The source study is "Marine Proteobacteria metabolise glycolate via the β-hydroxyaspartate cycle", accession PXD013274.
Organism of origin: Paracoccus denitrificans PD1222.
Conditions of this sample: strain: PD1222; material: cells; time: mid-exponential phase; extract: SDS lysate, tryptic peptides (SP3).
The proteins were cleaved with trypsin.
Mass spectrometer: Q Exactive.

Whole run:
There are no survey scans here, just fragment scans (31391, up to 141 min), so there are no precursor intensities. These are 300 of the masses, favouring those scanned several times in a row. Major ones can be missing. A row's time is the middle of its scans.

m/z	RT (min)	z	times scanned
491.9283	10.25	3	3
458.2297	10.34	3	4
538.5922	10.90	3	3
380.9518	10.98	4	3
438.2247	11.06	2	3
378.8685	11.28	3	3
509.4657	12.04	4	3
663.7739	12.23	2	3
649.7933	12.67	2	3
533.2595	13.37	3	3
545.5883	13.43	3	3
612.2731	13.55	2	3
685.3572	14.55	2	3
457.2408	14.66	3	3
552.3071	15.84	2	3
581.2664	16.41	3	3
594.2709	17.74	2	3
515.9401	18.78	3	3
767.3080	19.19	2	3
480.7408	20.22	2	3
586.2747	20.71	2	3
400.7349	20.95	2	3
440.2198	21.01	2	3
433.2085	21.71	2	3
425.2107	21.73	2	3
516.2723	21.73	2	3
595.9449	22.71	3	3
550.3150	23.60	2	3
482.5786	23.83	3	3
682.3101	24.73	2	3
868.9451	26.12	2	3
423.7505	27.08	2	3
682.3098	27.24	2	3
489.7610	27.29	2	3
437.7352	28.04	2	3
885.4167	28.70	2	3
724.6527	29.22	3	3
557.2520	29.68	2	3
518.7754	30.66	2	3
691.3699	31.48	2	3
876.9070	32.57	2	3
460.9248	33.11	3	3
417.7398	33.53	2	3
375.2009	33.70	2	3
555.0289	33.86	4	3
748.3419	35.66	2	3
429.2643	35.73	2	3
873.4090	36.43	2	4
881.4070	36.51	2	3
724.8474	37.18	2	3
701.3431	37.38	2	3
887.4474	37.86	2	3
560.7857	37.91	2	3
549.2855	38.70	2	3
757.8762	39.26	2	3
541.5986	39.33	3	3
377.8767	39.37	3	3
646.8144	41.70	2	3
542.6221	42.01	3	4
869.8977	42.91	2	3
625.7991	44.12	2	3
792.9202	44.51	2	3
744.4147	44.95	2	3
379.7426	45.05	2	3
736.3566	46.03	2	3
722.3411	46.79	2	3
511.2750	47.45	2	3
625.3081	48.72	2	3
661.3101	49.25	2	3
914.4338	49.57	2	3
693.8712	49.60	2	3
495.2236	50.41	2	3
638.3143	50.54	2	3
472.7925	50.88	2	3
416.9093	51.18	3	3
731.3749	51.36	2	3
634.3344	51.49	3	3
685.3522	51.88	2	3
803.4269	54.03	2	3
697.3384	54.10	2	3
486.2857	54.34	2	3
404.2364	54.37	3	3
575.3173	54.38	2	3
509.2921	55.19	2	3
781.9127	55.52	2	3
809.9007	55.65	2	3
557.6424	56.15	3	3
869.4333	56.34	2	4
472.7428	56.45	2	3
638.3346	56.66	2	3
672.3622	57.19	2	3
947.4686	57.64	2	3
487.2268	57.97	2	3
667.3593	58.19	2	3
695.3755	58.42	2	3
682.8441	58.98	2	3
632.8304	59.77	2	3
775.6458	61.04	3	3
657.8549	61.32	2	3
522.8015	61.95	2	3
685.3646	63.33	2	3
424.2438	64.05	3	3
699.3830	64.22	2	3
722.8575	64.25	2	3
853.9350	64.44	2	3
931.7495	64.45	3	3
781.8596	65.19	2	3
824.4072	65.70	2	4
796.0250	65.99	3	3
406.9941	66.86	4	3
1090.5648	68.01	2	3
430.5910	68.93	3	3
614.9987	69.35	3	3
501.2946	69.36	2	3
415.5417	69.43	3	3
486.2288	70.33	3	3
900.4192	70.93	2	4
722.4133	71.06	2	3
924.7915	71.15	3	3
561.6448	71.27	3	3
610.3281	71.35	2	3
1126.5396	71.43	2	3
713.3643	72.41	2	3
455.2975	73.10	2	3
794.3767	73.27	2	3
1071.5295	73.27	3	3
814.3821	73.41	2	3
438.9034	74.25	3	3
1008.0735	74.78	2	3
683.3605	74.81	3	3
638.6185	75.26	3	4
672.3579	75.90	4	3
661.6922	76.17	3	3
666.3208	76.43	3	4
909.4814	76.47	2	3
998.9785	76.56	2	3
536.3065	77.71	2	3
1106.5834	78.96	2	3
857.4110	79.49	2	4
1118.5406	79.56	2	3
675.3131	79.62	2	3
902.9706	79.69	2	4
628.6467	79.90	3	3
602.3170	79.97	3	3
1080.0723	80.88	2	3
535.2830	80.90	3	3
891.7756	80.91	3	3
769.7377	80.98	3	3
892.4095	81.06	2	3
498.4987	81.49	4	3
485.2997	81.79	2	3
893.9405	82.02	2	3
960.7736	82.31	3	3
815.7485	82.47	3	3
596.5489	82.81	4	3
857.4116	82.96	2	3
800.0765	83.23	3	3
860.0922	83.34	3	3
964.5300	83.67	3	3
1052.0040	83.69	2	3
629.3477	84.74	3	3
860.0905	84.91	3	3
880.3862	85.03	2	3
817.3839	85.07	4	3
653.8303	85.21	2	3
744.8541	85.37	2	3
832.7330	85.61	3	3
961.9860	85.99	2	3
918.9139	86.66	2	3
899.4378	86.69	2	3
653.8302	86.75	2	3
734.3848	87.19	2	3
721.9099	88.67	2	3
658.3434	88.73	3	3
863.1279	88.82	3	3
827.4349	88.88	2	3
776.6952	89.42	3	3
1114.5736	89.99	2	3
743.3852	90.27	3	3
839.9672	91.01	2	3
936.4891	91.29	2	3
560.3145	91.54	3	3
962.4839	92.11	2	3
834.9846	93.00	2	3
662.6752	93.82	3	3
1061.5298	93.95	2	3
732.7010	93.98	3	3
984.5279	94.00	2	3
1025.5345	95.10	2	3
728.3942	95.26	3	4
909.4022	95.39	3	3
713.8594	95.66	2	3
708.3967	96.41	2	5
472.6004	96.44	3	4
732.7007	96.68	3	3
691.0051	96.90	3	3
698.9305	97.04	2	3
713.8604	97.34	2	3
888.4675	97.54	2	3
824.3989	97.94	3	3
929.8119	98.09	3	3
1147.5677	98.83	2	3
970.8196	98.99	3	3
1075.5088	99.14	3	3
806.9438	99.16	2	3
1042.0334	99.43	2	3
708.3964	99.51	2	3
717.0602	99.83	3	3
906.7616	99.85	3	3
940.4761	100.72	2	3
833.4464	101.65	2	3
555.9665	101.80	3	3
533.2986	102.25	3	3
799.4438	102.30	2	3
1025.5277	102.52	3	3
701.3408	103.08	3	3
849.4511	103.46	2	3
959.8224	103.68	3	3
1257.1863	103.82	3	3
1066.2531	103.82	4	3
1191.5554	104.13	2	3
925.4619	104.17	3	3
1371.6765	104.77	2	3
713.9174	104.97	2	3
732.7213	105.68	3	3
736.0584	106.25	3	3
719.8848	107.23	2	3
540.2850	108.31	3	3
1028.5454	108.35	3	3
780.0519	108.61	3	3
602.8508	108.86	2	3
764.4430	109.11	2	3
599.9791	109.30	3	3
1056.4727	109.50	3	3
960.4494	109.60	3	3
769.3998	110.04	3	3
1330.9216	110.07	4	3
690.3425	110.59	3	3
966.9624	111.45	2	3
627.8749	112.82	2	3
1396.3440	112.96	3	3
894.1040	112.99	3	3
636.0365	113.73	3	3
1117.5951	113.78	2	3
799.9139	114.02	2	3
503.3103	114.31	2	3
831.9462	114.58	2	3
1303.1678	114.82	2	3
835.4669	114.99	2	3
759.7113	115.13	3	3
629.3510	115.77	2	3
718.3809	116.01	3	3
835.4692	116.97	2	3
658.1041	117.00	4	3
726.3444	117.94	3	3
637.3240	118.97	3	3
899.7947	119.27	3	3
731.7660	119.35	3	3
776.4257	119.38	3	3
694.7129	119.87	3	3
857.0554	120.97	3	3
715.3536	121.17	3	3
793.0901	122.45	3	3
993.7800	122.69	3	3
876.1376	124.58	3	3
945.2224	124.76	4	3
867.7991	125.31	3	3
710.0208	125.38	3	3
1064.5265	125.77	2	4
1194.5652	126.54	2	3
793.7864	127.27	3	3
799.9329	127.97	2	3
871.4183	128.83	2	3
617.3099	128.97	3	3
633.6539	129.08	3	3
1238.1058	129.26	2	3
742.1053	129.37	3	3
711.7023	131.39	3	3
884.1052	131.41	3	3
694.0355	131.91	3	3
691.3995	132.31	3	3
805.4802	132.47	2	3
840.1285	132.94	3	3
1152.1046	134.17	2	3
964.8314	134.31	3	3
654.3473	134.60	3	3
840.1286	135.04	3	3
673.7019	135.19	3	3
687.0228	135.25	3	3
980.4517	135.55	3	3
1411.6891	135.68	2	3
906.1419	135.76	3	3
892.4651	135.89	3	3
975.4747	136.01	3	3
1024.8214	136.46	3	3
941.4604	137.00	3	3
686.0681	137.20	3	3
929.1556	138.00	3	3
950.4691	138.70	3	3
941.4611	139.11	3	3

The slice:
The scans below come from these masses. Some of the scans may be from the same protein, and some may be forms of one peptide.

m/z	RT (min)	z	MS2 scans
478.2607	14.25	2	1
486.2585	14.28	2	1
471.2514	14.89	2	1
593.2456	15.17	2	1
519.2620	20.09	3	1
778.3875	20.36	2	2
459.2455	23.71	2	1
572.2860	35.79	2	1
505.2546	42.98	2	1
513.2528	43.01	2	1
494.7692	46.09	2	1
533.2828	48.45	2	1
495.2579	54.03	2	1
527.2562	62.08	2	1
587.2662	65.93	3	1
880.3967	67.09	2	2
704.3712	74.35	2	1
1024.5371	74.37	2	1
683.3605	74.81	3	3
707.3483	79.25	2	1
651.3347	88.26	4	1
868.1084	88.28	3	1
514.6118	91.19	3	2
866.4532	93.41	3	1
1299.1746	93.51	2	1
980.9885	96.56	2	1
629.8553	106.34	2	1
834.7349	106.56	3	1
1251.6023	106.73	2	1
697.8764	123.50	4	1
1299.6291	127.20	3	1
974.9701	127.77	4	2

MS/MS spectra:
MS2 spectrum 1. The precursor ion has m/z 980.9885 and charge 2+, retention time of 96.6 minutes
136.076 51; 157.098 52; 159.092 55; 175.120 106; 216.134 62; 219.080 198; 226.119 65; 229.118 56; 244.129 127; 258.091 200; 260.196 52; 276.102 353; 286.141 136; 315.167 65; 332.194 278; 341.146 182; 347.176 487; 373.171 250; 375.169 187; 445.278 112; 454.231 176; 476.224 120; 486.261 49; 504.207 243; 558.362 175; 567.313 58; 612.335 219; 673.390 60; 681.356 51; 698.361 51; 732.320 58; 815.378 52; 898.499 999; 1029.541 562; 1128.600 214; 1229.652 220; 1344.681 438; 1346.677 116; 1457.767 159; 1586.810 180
Likeliest peptide: MSGVEIDTVMPQDLINAK, 99%
Peak labels: internal-GV 157.098 | b2 219.080 | internal-PQ 226.119 | internal-VE 229.118 | internal-SGV 244.129 | b3-H2O 258.091 | b3 276.102 | internal-GVE 286.141 | y3-NH3 315.167 | y3 332.194 | internal-PQD 341.146 | a4 347.176 | internal-SGVE 373.171 | b4 375.169 | y4 445.278 | internal-PQDL 454.231 | b5 504.207 | y5 558.362 | internal-PQDLI 567.313 | y6 673.390 | internal-PQDLIN 681.356 | b7 732.320 | y8 898.499 | y9 1029.541 | y10 1128.600 | y11 1229.652 | y12 1344.681 | y13 1457.767 | y14 1586.810

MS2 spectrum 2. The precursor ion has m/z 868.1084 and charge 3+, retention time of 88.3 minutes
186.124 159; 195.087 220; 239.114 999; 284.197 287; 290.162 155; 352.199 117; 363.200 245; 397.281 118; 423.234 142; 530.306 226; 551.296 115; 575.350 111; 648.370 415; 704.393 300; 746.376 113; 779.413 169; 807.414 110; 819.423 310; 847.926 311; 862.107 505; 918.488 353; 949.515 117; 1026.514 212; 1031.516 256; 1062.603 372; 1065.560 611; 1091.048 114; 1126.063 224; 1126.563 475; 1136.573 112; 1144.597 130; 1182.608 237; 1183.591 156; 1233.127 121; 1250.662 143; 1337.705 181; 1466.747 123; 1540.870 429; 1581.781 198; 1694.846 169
Likeliest peptide: HTIAQANATLDESGKFVDELVSTR, 99%
Peak labels: internal-GK 186.124 | b2 239.114 | b3 352.199 | y3 363.200 | b4 423.234 | b5 551.296 | y5 575.350 | y6 704.393 | a8 779.413 | b8 807.414 | y7 819.423 | y15^2 847.926 | parent-H2O^3 862.107 | y8 918.488 | y19^2 1026.514 | y9 1065.560 | y21^2 1126.063 | y21^2 isotope 1126.563 | b11 1136.573 | y22^2 1182.608 | y23^2 1233.127 | y11 1250.662 | y12 1337.705 | y13 1466.747 | y14 1581.781 | y15 1694.846

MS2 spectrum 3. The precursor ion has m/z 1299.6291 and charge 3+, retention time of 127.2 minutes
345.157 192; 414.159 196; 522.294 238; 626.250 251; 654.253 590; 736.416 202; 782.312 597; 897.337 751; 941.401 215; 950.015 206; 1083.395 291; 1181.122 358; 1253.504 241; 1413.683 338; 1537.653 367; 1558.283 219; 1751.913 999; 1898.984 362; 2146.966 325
Likeliest peptide: SGDAEGHQDGEGIQGVFQSVFPIKDFNETATLEFVK, 90%
Peak labels: y4 522.294 | a7 626.250 | b7 654.253 | y6 736.416 | b8 782.312 | b9 897.337 | b19-H2O^2 941.401 | y16^2 950.015 | b11 1083.395 | b13 1253.504 | y12 1413.683 | b16 1537.653 | y28^2 1558.283 | y15 1751.913 | y16 1898.984

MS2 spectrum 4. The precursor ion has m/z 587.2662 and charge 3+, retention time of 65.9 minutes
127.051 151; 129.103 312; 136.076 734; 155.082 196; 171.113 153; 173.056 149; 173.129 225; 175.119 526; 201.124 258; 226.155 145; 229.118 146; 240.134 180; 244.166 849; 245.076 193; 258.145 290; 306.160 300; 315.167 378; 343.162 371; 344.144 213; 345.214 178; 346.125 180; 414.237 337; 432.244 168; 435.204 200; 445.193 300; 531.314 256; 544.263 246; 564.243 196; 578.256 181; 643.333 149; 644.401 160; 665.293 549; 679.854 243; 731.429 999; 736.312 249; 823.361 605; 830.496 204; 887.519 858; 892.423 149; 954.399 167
Likeliest peptide: VTDEVVYMSATEEMR, 99%
Peak labels: immonium Y 136.076 | a2 173.129 | y1 175.119 | b2 201.124 | y2 306.160 | internal-DEV 344.144 | internal-TDE 346.125 | y3 435.204 | b4 445.193 | b5 544.263 | y4 564.243 | b6 643.333 | y5 665.293 | y7 823.361 | y8 954.399

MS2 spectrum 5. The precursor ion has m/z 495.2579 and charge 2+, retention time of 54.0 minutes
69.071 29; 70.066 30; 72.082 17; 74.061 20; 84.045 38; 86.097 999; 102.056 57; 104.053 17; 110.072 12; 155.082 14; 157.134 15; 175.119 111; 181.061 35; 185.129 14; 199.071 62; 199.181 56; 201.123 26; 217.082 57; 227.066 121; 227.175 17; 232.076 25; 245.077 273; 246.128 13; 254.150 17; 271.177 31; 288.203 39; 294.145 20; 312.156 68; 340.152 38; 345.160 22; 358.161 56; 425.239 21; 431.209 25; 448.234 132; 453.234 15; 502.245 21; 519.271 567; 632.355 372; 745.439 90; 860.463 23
Likeliest peptide: EDIIAC[+57.0215]IR, 99%
Peak labels: immonium E-H2O 84.045 | immonium L/I 86.097 | a1 102.056 | internal-IA-CO 157.134 | y1 175.119 | internal-IA 185.129 | internal-II-CO 199.181 | a2 217.082 | b2-H2O 227.066 | internal-II 227.175 | internal-AC[+57.0215] 232.076 | b2 245.077 | y2-NH3 271.177 | y2 288.203 | b3-H2O 340.152 | internal-IAC[+57.0215] 345.160 | b3 358.161 | y3-NH3 431.209 | y3 448.234 | b4-H2O 453.234 | y4-NH3 502.245 | y4 519.271 | y5 632.355 | y6 745.439 | y7 860.463

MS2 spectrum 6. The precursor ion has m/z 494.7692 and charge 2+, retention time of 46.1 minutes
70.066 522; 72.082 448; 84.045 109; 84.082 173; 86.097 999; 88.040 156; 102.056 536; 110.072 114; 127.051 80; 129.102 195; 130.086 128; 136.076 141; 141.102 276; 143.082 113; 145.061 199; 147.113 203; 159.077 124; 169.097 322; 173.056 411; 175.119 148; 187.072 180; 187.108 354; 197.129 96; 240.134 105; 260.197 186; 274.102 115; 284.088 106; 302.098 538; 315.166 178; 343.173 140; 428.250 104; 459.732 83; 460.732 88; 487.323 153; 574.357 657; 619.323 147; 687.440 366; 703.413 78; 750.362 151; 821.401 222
Likeliest peptide: DGEISGGLLK, 50% or DGELSGGLLK, 50%
These differ only by I and L, which have the same mass.
Peak labels, taking the likeliest candidate: immonium E-H2O 84.045 | immonium K-NH3 84.082 | immonium L/I 86.097 | a1 88.040 | immonium E 102.056 | y1-H2O 129.102 | y1-NH3 130.086 | a2 145.061 | y1 147.113 | internal-GE-CO 159.077 | b2 173.056 | internal-GE 187.072 | y2 260.197 | a3 274.102 | b3-H2O 284.088 | b3 302.098 | internal-ISGG 315.166 | y9-H2O^2 428.250 | y5 487.323 | y6 574.357 | y7 687.440
Probably mixed in: APAMALMER, 2+, precursor 495.25. Ions: b2 169.097 | y1 175.119 | b3 240.134 | y5 619.323 | y6 750.362 | y7 821.401

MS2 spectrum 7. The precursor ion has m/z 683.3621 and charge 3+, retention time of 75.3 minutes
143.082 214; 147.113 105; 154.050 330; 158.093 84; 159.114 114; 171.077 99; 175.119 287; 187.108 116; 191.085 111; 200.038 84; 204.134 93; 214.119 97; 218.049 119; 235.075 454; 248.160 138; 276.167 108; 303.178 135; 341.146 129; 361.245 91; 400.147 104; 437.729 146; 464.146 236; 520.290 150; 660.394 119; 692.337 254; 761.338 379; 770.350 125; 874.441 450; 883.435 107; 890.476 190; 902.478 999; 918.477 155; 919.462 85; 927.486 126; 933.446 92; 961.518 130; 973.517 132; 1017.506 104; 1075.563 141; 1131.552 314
Likeliest peptide: GTRPSFDLVNAETGEIITK, 99%
Peak labels: y1 147.113 | b3^2 158.093 | y2 248.160 | y3 361.245 | b8^2 437.729 | y6 660.394 | b8 874.441 | y8 890.476 | y9 961.518 | b9 973.517 | y10 1075.563

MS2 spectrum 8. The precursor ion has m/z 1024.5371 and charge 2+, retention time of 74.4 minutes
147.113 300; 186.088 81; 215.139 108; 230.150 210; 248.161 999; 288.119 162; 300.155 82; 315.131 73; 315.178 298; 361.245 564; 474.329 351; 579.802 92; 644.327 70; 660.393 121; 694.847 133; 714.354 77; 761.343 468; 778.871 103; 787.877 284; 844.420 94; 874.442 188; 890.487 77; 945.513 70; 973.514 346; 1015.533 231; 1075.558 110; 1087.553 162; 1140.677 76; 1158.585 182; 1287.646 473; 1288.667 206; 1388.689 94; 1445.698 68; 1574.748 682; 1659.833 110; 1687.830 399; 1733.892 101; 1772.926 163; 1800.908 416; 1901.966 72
The same neutral mass as scan 7, in a different charge state. The peaks in common include that scan's b8, b9, y1, y2, y3, y6, y8 and y10.
Likeliest peptide: GTRPSFDLVNAETGEIITK, 99%
Peak labels: y1 147.113 | internal-NA 186.088 | internal-IT 215.139 | y2-H2O 230.150 | y2 248.161 | internal-ETG 288.119 | internal-GEI 300.155 | internal-NAE 315.131 | b3 315.178 | y3 361.245 | y4 474.329 | b11^2 579.802 | b12^2 644.327 | y6 660.393 | b13^2 694.847 | b14-H2O^2 714.354 | b15-H2O^2 778.871 | b15^2 787.877 | b16^2 844.420 | b8 874.442 | y8 890.487 | y17^2 945.513 | b9 973.514 | parent-H2O^2 1015.533 | y10 1075.558 | b10 1087.553 | b11 1158.585 | b12 1287.646 | b13 1388.689 | b14 1445.698 | b15 1574.748 | a16 1659.833 | b16 1687.830 | y16 1733.892 | a17 1772.926 | b17 1800.908 | b18 1901.966

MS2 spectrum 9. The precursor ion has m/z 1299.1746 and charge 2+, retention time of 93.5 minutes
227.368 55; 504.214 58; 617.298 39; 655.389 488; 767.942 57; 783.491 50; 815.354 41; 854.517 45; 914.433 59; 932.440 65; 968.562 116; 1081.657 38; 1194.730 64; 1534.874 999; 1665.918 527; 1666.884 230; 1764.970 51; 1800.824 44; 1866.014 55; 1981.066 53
Relative to scan 1, this peptide measures about 636.37 Da heavier. The peaks in common include that scan's b5. Moved by the same mass: that scan's y3 to 968.562 (y10 here), y4 to 1081.657 (y11 here), y5 to 1194.730 (y12 here), y8 to 1534.874 (y15 here), y9 to 1665.918 (y16 here).
Likeliest peptide: MSGVEIDTVMPQDLINAKPAAAAVR, 99%
Peak labels: b5 504.214 | b6 617.298 | y7 655.389 | y15^2 767.942 | y8 783.491 | b8-H2O 815.354 | y9 854.517 | b9-H2O 914.433 | b9 932.440 | y10 968.562 | y11 1081.657 | y12 1194.730 | y15 1534.874 | y16 1665.918 | y17 1764.970 | y18 1866.014 | y19 1981.066

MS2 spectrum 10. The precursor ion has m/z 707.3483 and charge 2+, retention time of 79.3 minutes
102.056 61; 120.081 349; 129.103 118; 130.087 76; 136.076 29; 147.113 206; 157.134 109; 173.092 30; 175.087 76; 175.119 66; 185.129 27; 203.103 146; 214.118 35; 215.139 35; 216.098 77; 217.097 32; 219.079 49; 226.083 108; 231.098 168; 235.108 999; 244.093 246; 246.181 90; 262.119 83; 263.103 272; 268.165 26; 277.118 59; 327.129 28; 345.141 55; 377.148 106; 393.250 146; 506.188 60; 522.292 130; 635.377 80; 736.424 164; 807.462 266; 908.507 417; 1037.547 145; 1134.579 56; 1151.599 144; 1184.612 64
Likeliest peptide: DFNETATLEFVK, 99%
Peak labels: immonium E 102.056 | immonium F 120.081 | y1-H2O 129.103 | y1-NH3 130.087 | y1 147.113 | internal-TA 173.092 | internal-ET-CO 203.103 | internal-TL 215.139 | internal-NE-CO 216.098 | internal-NE-H2O 226.083 | internal-ET 231.098 | a2 235.108 | internal-NE 244.093 | y2 246.181 | internal-FN 262.119 | b2 263.103 | internal-EF 277.118 | internal-NET-H2O 327.129 | internal-NET 345.141 | b3 377.148 | y3 393.250 | b4 506.188 | y4 522.292 | y5 635.377 | y6 736.424 | y7 807.462 | y8 908.507 | y9 1037.547 | y10-NH3 1134.579 | y10 1151.599

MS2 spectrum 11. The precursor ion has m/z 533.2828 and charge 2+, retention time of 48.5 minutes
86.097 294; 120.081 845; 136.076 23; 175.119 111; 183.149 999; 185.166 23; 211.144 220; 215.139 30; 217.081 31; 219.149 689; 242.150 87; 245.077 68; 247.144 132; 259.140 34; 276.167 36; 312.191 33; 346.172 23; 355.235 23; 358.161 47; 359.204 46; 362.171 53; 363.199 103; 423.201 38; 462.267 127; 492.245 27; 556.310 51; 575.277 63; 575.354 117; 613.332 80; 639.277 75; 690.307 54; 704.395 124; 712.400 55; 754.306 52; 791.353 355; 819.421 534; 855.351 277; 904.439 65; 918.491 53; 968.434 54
Against scan 2, this peptide measures about 1536.75 Da lighter. Recurring here: scan 2's y3, y5, y6, y7 and y8.
Likeliest peptide: FVDELVSTR, 99%
Peak labels: immonium L/I 86.097 | immonium F 120.081 | y1 175.119 | internal-DE-CO 217.081 | a2 219.149 | internal-DE 245.077 | b2 247.144 | y2-NH3 259.140 | y2 276.167 | y3-NH3 346.172 | internal-DEL 358.161 | b3 362.171 | y3 363.199 | y4 462.267 | y5 575.354 | y6 704.395 | y7 819.421 | y8 918.491
Probably mixed in: GALLVGPPGTGK, 2+, precursor 533.82. Ions: b3 242.150 | b4 355.235 | y6 556.310 | y7 613.332 | y8 712.400

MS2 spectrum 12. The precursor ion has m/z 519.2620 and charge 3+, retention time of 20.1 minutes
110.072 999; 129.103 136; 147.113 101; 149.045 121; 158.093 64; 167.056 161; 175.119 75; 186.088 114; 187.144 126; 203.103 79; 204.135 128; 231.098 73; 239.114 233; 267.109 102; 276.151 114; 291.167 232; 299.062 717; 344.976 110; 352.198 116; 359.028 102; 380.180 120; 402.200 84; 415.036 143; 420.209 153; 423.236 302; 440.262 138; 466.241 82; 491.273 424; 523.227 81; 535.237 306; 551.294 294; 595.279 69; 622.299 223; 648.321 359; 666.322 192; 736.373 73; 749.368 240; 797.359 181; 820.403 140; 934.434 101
Relative to scan 2, this peptide measures about 1046.54 Da lighter. Shared peaks include scan 2's b2, b3, b4 and b5. Shifted by that mass: that scan's y12 to 291.167 (y3 here), y13 to 420.209 (y4 here), y14 to 535.237 (y5 here), y15 to 648.321 (y6 here).
Likeliest peptide: HTIAQANATLDESGK, 99%
Peak labels: immonium H 110.072 | y1-H2O 129.103 | y1 147.113 | internal-AN-CO 158.093 | internal-AN 186.088 | y2 204.135 | b2 239.114 | b5^2 276.151 | y3 291.167 | b3 352.198 | y4-H2O 402.200 | y4 420.209 | b4 423.236 | y5 535.237 | b5 551.294 | y6 648.321 | b7 736.373 | y7 749.368 | y8 820.403
Probably mixed in: HEQGAVHMAEGYAR, 3+, precursor 519.24. Ions: y1 175.119 | b2 267.109 | y4 466.241 | b5 523.227 | b6 622.299 | y6 666.322 | y7 797.359

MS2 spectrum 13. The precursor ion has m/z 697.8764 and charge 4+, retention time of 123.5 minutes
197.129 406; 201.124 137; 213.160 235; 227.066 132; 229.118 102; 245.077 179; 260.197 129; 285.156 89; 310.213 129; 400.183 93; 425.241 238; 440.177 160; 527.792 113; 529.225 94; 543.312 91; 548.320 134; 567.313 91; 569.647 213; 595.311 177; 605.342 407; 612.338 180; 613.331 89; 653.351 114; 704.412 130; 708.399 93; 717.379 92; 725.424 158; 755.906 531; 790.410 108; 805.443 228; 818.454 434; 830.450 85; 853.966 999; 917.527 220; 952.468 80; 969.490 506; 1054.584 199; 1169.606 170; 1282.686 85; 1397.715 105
Likeliest peptide: VLLDNGIEDIPVLDIDHVNVGPYIR, 99%
Peak labels: internal-PV 197.129 | internal-LD-CO 201.124 | b2 213.160 | internal-ED-H2O 227.066 | internal-LD 229.118 | internal-ED 245.077 | internal-NGI 285.156 | internal-IPV 310.213 | internal-LDNG 400.183 | internal-DIPV 425.241 | y9^2 527.792 | y4 548.320 | y15^3 569.647 | b6-NH3 595.311 | y5 605.342 | b6 612.338 | internal-PVLDID 653.351 | y6 704.412 | b7-NH3 708.399 | b7 725.424 | y13^2 755.906 | y14^2 805.443 | y7 818.454 | y15^2 853.966 | y8 917.527 | b9-NH3 952.468 | b9 969.490 | y9 1054.584 | y10 1169.606 | y11 1282.686 | y12 1397.715

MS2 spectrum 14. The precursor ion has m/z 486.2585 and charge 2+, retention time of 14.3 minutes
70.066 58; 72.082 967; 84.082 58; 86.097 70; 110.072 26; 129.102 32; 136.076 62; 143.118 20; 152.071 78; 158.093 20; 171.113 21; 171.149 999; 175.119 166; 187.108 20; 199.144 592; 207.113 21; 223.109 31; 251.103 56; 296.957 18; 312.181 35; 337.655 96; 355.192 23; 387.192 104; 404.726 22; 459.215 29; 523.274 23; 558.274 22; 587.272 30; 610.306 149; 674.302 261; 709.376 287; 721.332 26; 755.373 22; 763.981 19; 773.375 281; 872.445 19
Likeliest peptide: VVVSQM[+15.9949]HR, 99%
Peak labels: immonium V 72.082 | immonium H 110.072 | y1-NH3 158.093 | a2 171.149 | y1 175.119 | internal-VS 187.108 | b2 199.144 | y2 312.181 | y5^2 337.655 | y6-CH4SO^2 355.192 | y6^2 387.192 | y3 459.215 | y4-CH4SO 523.274 | y4 587.272 | y5-CH4SO 610.306 | y5 674.302 | y6-CH4SO 709.376 | y6-H2O 755.373 | y6 773.375 | y7 872.445

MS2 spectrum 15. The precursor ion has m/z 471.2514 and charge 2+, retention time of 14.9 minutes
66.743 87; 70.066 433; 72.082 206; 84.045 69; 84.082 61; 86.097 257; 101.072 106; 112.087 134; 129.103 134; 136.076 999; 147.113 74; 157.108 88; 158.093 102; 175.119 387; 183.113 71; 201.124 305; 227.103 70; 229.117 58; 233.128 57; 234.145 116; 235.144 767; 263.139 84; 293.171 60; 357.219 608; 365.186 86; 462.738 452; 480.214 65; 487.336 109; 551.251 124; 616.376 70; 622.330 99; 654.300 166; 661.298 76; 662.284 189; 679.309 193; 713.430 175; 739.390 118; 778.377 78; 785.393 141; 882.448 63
Likeliest peptide: RYYGNIR, 99%
Peak labels: immonium L/I 86.097 | immonium R-NH3 112.087 | immonium Y 136.076 | y1-H2O 157.108 | y1-NH3 158.093 | y1 175.119 | parent-NH3^2 462.738 | y5 622.330 | b5 654.300 | y6 785.393
Probably mixed in: YVQADMSK, 2+, precursor 471.22. Ions: y1 147.113 | y2 234.145 | b2 263.139 | y3 365.186 | y4 480.214 | y5 551.251 | y6 679.309 | y7 778.377

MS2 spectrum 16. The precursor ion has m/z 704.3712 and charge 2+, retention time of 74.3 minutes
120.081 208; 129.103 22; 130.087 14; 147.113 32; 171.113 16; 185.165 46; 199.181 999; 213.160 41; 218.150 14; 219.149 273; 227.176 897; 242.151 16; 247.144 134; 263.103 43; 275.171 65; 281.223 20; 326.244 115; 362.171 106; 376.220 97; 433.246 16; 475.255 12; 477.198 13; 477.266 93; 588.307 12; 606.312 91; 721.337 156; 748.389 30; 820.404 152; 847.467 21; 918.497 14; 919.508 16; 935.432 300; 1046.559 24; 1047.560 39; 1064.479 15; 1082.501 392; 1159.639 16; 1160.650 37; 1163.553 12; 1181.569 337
Likeliest peptide: LIVFDVDETTGAK, 99%
Peak labels: immonium F 120.081 | y1-H2O 129.103 | y1-NH3 130.087 | y1 147.113 | internal-IV-CO 185.165 | a2 199.181 | internal-IV 213.160 | y2 218.150 | internal-VF-CO 219.149 | b2 227.176 | internal-VF 247.144 | internal-FD 263.103 | y3 275.171 | b3 326.244 | internal-VFD 362.171 | y4 376.220 | internal-IVFD 475.255 | internal-FDVD 477.198 | y5 477.266 | y6 606.312 | y7 721.337 | y8 820.404 | y9 935.432 | y10 1082.501 | y11-H2O 1163.553 | y11 1181.569

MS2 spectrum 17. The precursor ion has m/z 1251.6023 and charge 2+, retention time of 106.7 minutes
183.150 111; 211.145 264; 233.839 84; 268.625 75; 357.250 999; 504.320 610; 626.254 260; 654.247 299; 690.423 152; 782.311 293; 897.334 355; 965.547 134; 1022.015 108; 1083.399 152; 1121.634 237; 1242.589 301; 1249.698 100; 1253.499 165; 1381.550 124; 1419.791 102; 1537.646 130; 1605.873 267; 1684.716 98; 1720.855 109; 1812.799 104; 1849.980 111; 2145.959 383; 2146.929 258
Compared with scan 3, the neutral mass is about 1394.68 Da lighter. The peaks in common include scan 3's b7, b8, b9, b11, b13 and b16. Moved by the same mass: that scan's y16 to 504.320 (y4 here).
Likeliest peptide: SGDAEGHQDGEGIQGVFQSVFPIK, 99%
Peak labels: internal-PI-CO 183.150 | internal-PI 211.145 | y3 357.250 | y4 504.320 | a7 626.254 | b7 654.247 | y6 690.423 | b8 782.311 | b9 897.334 | y8 965.547 | y19^2 1022.015 | b11 1083.399 | y10 1121.634 | parent-H2O^2 1242.589 | y11 1249.698 | b13 1253.499 | b14 1381.550 | y13 1419.791 | b16 1537.646 | y15 1605.873 | b17 1684.716 | b18 1812.799 | b21 2145.959

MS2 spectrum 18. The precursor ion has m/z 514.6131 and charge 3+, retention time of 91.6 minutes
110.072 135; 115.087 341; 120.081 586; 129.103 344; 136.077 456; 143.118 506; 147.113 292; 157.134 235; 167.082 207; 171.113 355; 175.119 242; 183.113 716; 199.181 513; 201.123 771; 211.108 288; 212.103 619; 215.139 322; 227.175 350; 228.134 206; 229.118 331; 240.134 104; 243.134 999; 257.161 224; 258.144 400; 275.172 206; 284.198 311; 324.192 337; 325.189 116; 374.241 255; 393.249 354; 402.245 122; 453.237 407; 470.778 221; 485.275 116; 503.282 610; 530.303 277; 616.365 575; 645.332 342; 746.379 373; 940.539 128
Likeliest peptide: EVLEMPNLIEVQK, 99%
Peak labels: y1-H2O 129.103 | y1 147.113 | a2 201.123 | b2-H2O 211.108 | b2 229.118 | y2-H2O 257.161 | y2-NH3 258.144 | y2 275.172 | b3-H2O 324.192 | internal-PNL 325.189 | y3 374.241 | b4-H2O 453.237 | y8^2 470.778 | y4-H2O 485.275 | y4 503.282 | y5 616.365 | y8 940.539

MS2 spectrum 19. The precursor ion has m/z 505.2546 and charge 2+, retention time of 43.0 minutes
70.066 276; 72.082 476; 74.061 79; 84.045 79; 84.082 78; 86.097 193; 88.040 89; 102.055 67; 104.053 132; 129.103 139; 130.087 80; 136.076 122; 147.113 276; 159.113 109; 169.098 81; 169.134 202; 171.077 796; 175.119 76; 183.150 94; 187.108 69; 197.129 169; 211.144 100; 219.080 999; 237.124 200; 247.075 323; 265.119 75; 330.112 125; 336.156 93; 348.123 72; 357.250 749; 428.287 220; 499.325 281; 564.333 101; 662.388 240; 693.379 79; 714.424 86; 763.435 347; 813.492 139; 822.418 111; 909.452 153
Likeliest peptide: DMTYAAPLK, 99%
Peak labels: immonium P 70.066 | immonium T 74.061 | immonium K-NH3 84.082 | immonium L/I 86.097 | a1 88.040 | immonium M 104.053 | y1-H2O 129.103 | y1-NH3 130.087 | immonium Y 136.076 | y1 147.113 | internal-AP 169.098 | internal-PL-CO 183.150 | internal-PL 211.144 | a2 219.080 | internal-TY-CO 237.124 | b2 247.075 | internal-TY 265.119 | b3-H2O 330.112 | internal-TYA 336.156 | b3 348.123 | y3 357.250 | y4 428.287 | y5 499.325 | y6 662.388 | y7 763.435

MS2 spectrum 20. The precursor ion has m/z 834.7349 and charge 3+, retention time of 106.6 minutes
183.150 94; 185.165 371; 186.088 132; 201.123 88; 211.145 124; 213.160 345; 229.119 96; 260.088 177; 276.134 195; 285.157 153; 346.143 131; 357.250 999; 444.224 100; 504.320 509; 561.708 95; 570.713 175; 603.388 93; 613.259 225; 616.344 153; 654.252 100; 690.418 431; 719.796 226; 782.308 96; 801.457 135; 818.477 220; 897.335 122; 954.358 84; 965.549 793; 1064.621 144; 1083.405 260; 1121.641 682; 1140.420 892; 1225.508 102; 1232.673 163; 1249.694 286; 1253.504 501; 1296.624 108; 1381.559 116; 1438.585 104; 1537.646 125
Same neutral mass as scan 17, in a different charge state and at about the same time. Shared peaks include scan 17's b14, b16, y3, y4, y6, y8, y10 and y11.
Likeliest peptide: SGDAEGHQDGEGIQGVFQSVFPIK, 99%
Peak labels: internal-PI-CO 183.150 | internal-QG 186.088 | internal-PI 211.145 | b3 260.088 | internal-FQ 276.134 | internal-QGV 285.157 | y3 357.250 | y4 504.320 | b12-H2O^2 561.708 | b12^2 570.713 | y5 603.388 | y11-H2O^2 616.344 | b7 654.252 | y6 690.418 | b15^2 719.796 | b8 782.308 | y7-NH3 801.457 | y7 818.477 | b9 897.335 | b10 954.358 | y8 965.549 | y9 1064.621 | b11 1083.405 | y10 1121.641 | b12 1140.420 | a13 1225.508 | y11-NH3 1232.673 | y11 1249.694 | b13 1253.504 | b14 1381.559 | b15 1438.585 | b16 1537.646

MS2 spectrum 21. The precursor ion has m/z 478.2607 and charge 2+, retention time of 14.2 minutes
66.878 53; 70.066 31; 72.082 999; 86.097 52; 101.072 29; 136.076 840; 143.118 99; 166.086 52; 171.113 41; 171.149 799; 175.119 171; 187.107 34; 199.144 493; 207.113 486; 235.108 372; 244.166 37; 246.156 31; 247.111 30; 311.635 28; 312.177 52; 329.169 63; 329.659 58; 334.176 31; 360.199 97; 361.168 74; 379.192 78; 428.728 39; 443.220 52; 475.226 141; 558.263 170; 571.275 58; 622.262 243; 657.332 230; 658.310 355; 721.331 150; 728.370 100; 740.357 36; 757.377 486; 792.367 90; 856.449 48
Against scan 14, the neutral mass is about 16.00 Da lighter. Shared peaks include that scan's b2, y1 and y2. Moved by the same mass, divided by the ion's charge: that scan's y3 to 443.220, y4 to 571.275, y5 to 658.310, y5^2 to 329.659, y6 to 757.377.
Likeliest peptide: VVVSQMHR, 99%
Peak labels: immonium V 72.082 | immonium Q 101.072 | a2 171.149 | y1 175.119 | internal-VS 187.107 | b2 199.144 | y2 312.177 | y5^2 329.659 | y6^2 379.192 | y7^2 428.728 | y3 443.220 | y4 571.275 | y5 658.310 | y6-NH3 740.357 | y6 757.377 | y7 856.449
Probably mixed in: YAVM[+15.9949]DNAR, 2+, precursor 478.22. Ions: b2 235.108 | y2 246.156 | b3 334.176 | y3 360.199 | y4 475.226 | y5 622.262 | y6 721.331 | y7 792.367

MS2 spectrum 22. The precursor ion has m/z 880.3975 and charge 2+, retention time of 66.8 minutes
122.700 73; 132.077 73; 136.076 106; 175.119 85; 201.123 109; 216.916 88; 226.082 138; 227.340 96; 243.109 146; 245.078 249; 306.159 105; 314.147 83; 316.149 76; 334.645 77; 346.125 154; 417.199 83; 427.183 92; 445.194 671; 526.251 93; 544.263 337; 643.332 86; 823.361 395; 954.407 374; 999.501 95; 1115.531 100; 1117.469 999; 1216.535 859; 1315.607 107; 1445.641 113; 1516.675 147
Same neutral mass as scan 4, in a different charge state. Shared peaks include that scan's b2, b4, b5, b6, y1, y2, y7 and y8.
Likeliest peptide: VTDEVVYMSATEEMR, 99%
Peak labels: immonium Y 136.076 | y1 175.119 | b2 201.123 | internal-DE 245.078 | y2 306.159 | b3 316.149 | internal-TDE 346.125 | a4 417.199 | b4-H2O 427.183 | b4 445.194 | b5-H2O 526.251 | b5 544.263 | b6 643.332 | y7 823.361 | y8 954.407 | y9 1117.469 | y10 1216.535 | y11 1315.607

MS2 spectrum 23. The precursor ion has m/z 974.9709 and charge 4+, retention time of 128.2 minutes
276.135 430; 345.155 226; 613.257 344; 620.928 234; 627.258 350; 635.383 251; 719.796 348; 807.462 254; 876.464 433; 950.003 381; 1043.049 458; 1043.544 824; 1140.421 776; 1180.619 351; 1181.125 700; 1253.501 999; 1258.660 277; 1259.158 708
Compared with scan 20, the neutral mass is about 1394.67 Da heavier. Recurring here: that scan's b12, b13 and b15^2.
Likeliest peptide: SGDAEGHQDGEGIQGVFQSVFPIKDFNETATLEFVK, 90%
Peak labels: internal-FQ 276.135 | b13^2 627.258 | y5 635.383 | b15^2 719.796 | y7 807.462 | y15^2 876.464 | y16^2 950.003 | y18^2 1043.049 | y18^2 isotope 1043.544 | b12 1140.421 | y20^2 1180.619 | y20^2 isotope 1181.125 | b13 1253.501 | y22^2 1258.660 | y22^2 isotope 1259.158

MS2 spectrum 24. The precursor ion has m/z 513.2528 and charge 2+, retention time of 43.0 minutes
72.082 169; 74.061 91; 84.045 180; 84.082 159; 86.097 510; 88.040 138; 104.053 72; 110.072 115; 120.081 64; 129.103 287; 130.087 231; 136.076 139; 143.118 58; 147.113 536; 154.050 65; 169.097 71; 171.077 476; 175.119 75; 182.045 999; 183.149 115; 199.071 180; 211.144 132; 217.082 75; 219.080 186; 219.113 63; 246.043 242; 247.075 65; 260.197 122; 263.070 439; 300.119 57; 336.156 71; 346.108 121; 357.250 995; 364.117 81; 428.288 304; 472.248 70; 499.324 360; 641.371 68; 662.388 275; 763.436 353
Against scan 19, the neutral mass is about 16.00 Da heavier. The peaks in common include that scan's y1, y3, y4, y5, y6 and y7. Shifted by that mass: scan 19's b2 to 263.070, b3 to 364.117.
Likeliest peptide: DM[+15.9949]TYAAPLK, 99%
Peak labels: immonium T 74.061 | immonium K-NH3 84.082 | immonium L/I 86.097 | a1 88.040 | immonium M 104.053 | y1-H2O 129.103 | y1-NH3 130.087 | immonium Y 136.076 | y1 147.113 | internal-AP 169.097 | internal-PL-CO 183.149 | b2-CH4SO 199.071 | internal-PL 211.144 | y2 260.197 | b2 263.070 | b3-CH4SO 300.119 | internal-TYA 336.156 | b3-H2O 346.108 | y3 357.250 | b3 364.117 | y4 428.288 | y5 499.324 | y6 662.388 | y7 763.436

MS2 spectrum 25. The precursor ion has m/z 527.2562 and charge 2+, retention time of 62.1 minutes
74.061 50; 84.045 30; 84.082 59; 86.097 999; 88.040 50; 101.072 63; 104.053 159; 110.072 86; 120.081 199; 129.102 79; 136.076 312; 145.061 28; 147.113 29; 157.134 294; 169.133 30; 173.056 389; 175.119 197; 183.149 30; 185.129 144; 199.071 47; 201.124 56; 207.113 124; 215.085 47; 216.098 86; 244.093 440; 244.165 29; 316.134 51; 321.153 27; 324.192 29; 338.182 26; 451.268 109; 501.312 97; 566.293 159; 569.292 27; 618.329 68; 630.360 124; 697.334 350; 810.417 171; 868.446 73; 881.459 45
Likeliest peptide: DGALMDIYR, 99%
Peak labels: immonium L/I 86.097 | a1 88.040 | immonium M 104.053 | immonium Y 136.076 | a2 145.061 | internal-AL-CO 157.134 | b2 173.056 | y1 175.119 | internal-AL 185.129 | a3 216.098 | b3 244.093 | y2-NH3 321.153 | y2 338.182 | y3 451.268 | y4 566.293 | y5 697.334 | y6 810.417 | y7 881.459

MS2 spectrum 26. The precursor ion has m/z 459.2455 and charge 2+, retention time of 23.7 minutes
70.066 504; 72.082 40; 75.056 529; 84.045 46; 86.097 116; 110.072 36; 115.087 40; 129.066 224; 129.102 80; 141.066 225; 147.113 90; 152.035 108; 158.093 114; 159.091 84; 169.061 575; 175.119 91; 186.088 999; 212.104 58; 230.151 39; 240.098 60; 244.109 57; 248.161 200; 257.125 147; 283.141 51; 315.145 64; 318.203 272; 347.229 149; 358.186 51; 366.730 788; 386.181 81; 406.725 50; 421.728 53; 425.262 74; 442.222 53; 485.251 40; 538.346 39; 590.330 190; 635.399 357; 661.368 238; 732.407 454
Likeliest peptide: GQAAGWVTK, 99%
Peak labels: immonium V 72.082 | immonium Q-NH3 84.045 | internal-AG 129.066 | y1-H2O 129.102 | y1 147.113 | a2 158.093 | immonium W 159.091 | b2-NH3 169.061 | b2 186.088 | y2-H2O 230.151 | b3-NH3 240.098 | internal-GW 244.109 | y2 248.161 | b3 257.125 | internal-AGW 315.145 | y3 347.229 | internal-AAGW 386.181 | y8-H2O^2 421.728 | y5 590.330 | y6 661.368 | y7 732.407
Probably mixed in: ANPPIHIR, 2+, precursor 459.27. Ions: y1 175.119 | b3 283.141 | y3 425.262 | y4 538.346 | y5 635.399

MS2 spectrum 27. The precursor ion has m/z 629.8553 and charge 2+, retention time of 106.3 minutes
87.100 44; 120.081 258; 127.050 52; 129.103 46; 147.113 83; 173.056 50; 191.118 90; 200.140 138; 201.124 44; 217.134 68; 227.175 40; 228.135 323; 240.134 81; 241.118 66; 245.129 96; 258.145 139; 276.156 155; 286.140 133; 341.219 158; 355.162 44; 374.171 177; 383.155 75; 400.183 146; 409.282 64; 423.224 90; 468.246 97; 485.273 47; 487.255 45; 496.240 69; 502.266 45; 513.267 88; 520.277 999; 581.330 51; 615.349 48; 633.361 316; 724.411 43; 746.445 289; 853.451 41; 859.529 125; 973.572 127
Likeliest peptide: GDINLLLPFEK, 99%
Peak labels: immonium F 120.081 | y1-H2O 129.103 | y1 147.113 | b2 173.056 | internal-IN-CO 200.140 | internal-PF-CO 217.134 | internal-LL 227.175 | internal-IN 228.135 | internal-PF 245.129 | a3 258.145 | y2 276.156 | b3 286.140 | internal-INL 341.219 | internal-PFE 374.171 | b4-NH3 383.155 | b4 400.183 | y3 423.224 | a5 485.273 | internal-LPFE 487.255 | b5-NH3 496.240 | y4-H2O 502.266 | b5 513.267 | y4 520.277 | y5-H2O 615.349 | y5 633.361 | y6 746.445 | y7 859.529 | y8 973.572

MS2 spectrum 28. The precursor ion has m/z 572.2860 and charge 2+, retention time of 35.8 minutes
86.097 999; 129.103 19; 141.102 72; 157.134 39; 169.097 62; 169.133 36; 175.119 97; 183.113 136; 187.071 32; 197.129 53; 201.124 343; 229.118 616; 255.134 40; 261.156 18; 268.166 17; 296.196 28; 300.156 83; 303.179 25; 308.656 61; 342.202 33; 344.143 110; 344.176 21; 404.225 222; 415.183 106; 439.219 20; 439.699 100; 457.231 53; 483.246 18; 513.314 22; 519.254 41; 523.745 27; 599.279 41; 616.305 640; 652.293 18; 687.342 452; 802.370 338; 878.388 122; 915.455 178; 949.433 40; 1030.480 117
Likeliest peptide: LDLDAPDTQR, 99%
Peak labels: immonium L/I 86.097 | internal-AP-CO 141.102 | internal-AP 169.097 | y1 175.119 | internal-DA 187.071 | a2 201.124 | b2 229.118 | internal-LDA 300.156 | y2 303.179 | y5^2 308.656 | b3 342.202 | internal-DLD 344.143 | y6^2 344.176 | y3 404.225 | internal-DLDA 415.183 | b4-H2O 439.219 | b4 457.231 | y4 519.254 | y5-NH3 599.279 | y5 616.305 | y6 687.342 | y7 802.370 | y8 915.455 | y9 1030.480
Probably mixed in: VPAPEDFEGGK, 2+, precursor 573.28. Ions: b2 197.129 | y3 261.156 | b3 268.166 | y6 652.293 | y8 878.388 | y9 949.433

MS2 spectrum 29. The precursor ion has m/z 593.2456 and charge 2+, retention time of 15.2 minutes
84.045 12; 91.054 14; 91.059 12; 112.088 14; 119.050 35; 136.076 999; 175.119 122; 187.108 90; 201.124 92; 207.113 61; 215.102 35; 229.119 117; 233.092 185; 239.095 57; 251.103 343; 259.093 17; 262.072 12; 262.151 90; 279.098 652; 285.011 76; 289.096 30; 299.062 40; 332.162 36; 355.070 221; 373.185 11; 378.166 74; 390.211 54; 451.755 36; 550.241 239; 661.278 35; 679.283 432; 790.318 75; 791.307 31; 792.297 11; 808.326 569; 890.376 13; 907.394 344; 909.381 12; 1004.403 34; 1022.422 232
Likeliest peptide: YDVEEC[+57.0215]QSR, 99%
Peak labels: immonium E-H2O 84.045 | immonium R-NH3 112.088 | immonium Y 136.076 | y1 175.119 | internal-DV-CO 187.108 | internal-VE-CO 201.124 | internal-DV 215.102 | internal-VE 229.119 | a2 251.103 | internal-EE 259.093 | y2 262.151 | b2 279.098 | internal-C[+57.0215]Q 289.096 | y3-NH3 373.185 | b3 378.166 | y3 390.211 | y4 550.241 | y5-H2O 661.278 | y5 679.283 | y6-H2O 790.318 | y6-NH3 791.307 | y6 808.326 | y7-NH3 890.376 | y7 907.394 | y8-H2O 1004.403 | y8 1022.422

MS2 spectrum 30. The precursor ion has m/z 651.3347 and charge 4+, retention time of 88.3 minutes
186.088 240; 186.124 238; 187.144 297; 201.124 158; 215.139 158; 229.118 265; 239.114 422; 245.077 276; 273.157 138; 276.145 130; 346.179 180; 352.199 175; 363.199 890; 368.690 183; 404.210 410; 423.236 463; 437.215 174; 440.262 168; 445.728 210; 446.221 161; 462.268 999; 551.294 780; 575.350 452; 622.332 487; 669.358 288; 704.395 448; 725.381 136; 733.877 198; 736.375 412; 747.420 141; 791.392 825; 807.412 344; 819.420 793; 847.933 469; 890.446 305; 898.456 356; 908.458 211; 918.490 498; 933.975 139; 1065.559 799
The same neutral mass as scan 2, in a different charge state and at about the same time. Shared peaks include that scan's b8, y3, y5, y6, y7, y8, y9 and y15^2.
Likeliest peptide: HTIAQANATLDESGKFVDELVSTR, 99%
Peak labels: internal-AN 186.088 | internal-GK 186.124 | internal-TI-CO 187.144 | internal-LD-CO 201.124 | internal-TI 215.139 | internal-LD 229.118 | b2 239.114 | internal-DE 245.077 | internal-SGK 273.157 | b3 352.199 | y3 363.199 | b7^2 368.690 | b8^2 404.210 | b4 423.236 | b9-H2O^2 445.728 | b9-NH3^2 446.221 | y4 462.268 | b5 551.294 | y5 575.350 | b6 622.332 | y12^2 669.358 | y6 704.395 | y13^2 733.877 | b7 736.375 | y14^2 791.392 | b8 807.412 | y7 819.420 | y15^2 847.933 | b9-H2O 890.446 | y16^2 898.456 | b9 908.458 | y8 918.490 | y17^2 933.975 | y9 1065.559

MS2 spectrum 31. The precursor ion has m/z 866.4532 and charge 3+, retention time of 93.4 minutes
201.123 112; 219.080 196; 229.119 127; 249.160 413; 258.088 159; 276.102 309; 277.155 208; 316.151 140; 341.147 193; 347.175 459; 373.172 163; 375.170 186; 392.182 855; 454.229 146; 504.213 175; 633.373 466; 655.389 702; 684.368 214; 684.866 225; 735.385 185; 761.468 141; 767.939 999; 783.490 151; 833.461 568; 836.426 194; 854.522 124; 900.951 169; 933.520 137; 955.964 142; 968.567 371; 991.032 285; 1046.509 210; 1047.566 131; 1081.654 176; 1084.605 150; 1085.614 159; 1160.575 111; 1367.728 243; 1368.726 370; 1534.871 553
Same neutral mass as scan 9, in a different charge state and at about the same time. Shared peaks include that scan's b5, y7, y8, y9, y10, y11, y15 and y15^2.
Likeliest peptide: MSGVEIDTVMPQDLINAKPAAAAVR, 99%
Peak labels: internal-TV 201.123 | b2 219.080 | internal-VE 229.119 | b3-H2O 258.088 | b3 276.102 | internal-DTV 316.151 | internal-PQD 341.147 | a4 347.175 | internal-SGVE 373.172 | b4 375.170 | internal-PQDL 454.229 | b5 504.213 | y7 655.389 | y15^2 767.939 | y8 783.490 | y16^2 833.461 | y9 854.522 | y18^2 933.520 | y10 968.567 | y19^2 991.032 | y20^2 1047.566 | y11 1081.654 | y15 1534.871
Probably mixed in: LYDLYQEAMTPADWHKPIFTR, 3+, precursor 865.76. Ions: b2 277.155 | b3 392.182 | y5 633.373 | y6 761.468 | y8 1084.605 | y11 1367.728

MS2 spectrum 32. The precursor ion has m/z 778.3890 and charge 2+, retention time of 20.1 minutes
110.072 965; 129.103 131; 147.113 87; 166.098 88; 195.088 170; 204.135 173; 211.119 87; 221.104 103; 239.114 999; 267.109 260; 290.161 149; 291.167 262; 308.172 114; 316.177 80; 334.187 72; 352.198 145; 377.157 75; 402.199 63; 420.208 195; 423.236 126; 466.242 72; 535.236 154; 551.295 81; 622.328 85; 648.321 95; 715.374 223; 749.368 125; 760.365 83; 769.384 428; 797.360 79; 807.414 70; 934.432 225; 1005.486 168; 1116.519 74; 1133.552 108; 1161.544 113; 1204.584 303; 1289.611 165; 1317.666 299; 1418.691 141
Same neutral mass as scan 12, at another charge and at about the same time. The peaks in common include that scan's b5, y1, y2, y3, y4, y5, y6 and y7.
Likeliest peptide: HTIAQANATLDESGK, 99%
Peak labels: immonium H 110.072 | y1-H2O 129.103 | y1 147.113 | y2 204.135 | a2 211.119 | b2-H2O 221.104 | b2 239.114 | y3 291.167 | b3-H2O 334.187 | b3 352.198 | y4-H2O 402.199 | y4 420.208 | b4 423.236 | y5 535.236 | b5 551.295 | b6 622.328 | y6 648.321 | y7 749.368 | parent-H2O^2 769.384 | b8 807.414 | y10 1005.486 | y11-NH3 1116.519 | y11 1133.552 | y12 1204.584 | y13 1317.666
Probably mixed in: HEQGAVHMAEGYAR, 2+, precursor 778.36. Ions: b2 267.109 | y4 466.242 | y7 797.360 | y11 1161.544 | y12 1289.611

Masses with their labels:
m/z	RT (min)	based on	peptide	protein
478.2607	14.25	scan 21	VVVSQMHR	rpoB
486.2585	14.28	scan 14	VVVSQM[+15.9949]HR	rpoB
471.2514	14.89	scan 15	RYYGNIR	rpoB
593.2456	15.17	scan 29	YDVEEC[+57.0215]QSR	rpoB
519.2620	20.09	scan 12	HTIAQANATLDESGK	rpoB
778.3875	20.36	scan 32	HTIAQANATLDESGK	rpoB
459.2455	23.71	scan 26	GQAAGWVTK	rpoB
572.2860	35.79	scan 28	LDLDAPDTQR	rpoB
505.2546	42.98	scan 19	DMTYAAPLK	rpoB
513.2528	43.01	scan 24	DM[+15.9949]TYAAPLK	rpoB
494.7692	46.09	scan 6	DGEISGGLLK (I or L uncertain)	rpoB
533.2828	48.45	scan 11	FVDELVSTR	rpoB
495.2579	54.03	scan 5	EDIIAC[+57.0215]IR	rpoB
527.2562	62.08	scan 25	DGALMDIYR	rpoB
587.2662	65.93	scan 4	VTDEVVYMSATEEMR	rpoB
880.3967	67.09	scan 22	VTDEVVYMSATEEMR	rpoB
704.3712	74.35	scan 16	LIVFDVDETTGAK	rpoB
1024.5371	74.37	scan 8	GTRPSFDLVNAETGEIITK	rpoB
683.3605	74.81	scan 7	GTRPSFDLVNAETGEIITK	rpoB
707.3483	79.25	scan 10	DFNETATLEFVK	rpoB
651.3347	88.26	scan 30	HTIAQANATLDESGKFVDELVSTR	rpoB
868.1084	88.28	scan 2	HTIAQANATLDESGKFVDELVSTR	rpoB
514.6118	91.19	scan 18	EVLEMPNLIEVQK	rpoB
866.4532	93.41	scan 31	MSGVEIDTVMPQDLINAKPAAAAVR	rpoB
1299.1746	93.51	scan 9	MSGVEIDTVMPQDLINAKPAAAAVR	rpoB
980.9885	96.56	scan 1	MSGVEIDTVMPQDLINAK	rpoB
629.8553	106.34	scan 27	GDINLLLPFEK	rpoB
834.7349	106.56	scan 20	SGDAEGHQDGEGIQGVFQSVFPIK	rpoB
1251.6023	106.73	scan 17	SGDAEGHQDGEGIQGVFQSVFPIK	rpoB
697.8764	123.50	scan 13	VLLDNGIEDIPVLDIDHVNVGPYIR	rpoB
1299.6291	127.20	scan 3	SGDAEGHQDGEGIQGVFQSVFPIKDFNETATLEFVK	rpoB
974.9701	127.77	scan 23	SGDAEGHQDGEGIQGVFQSVFPIKDFNETATLEFVK	rpoB

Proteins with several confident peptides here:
- Scans 1, 2, 3, 4, 5, 6, 7, 8, 9, 10, 11, 12, 13, 14, 15, 16, 17, 18, 19, 20, 21, 22, 23, 24, 25, 26, 27, 28, 29, 30, 31 and 32: 23 peptides of DNA-directed RNA polymerase subunit beta (rpoB, A1B015). These scans cover residues 13-32, 41-76, 84-101, 106-118, 150-157, 244-252, 260-278, 295-305, 338-372, 384-392, 433-442, 447-454, 503-527 and 623-661 of its 1382 residues.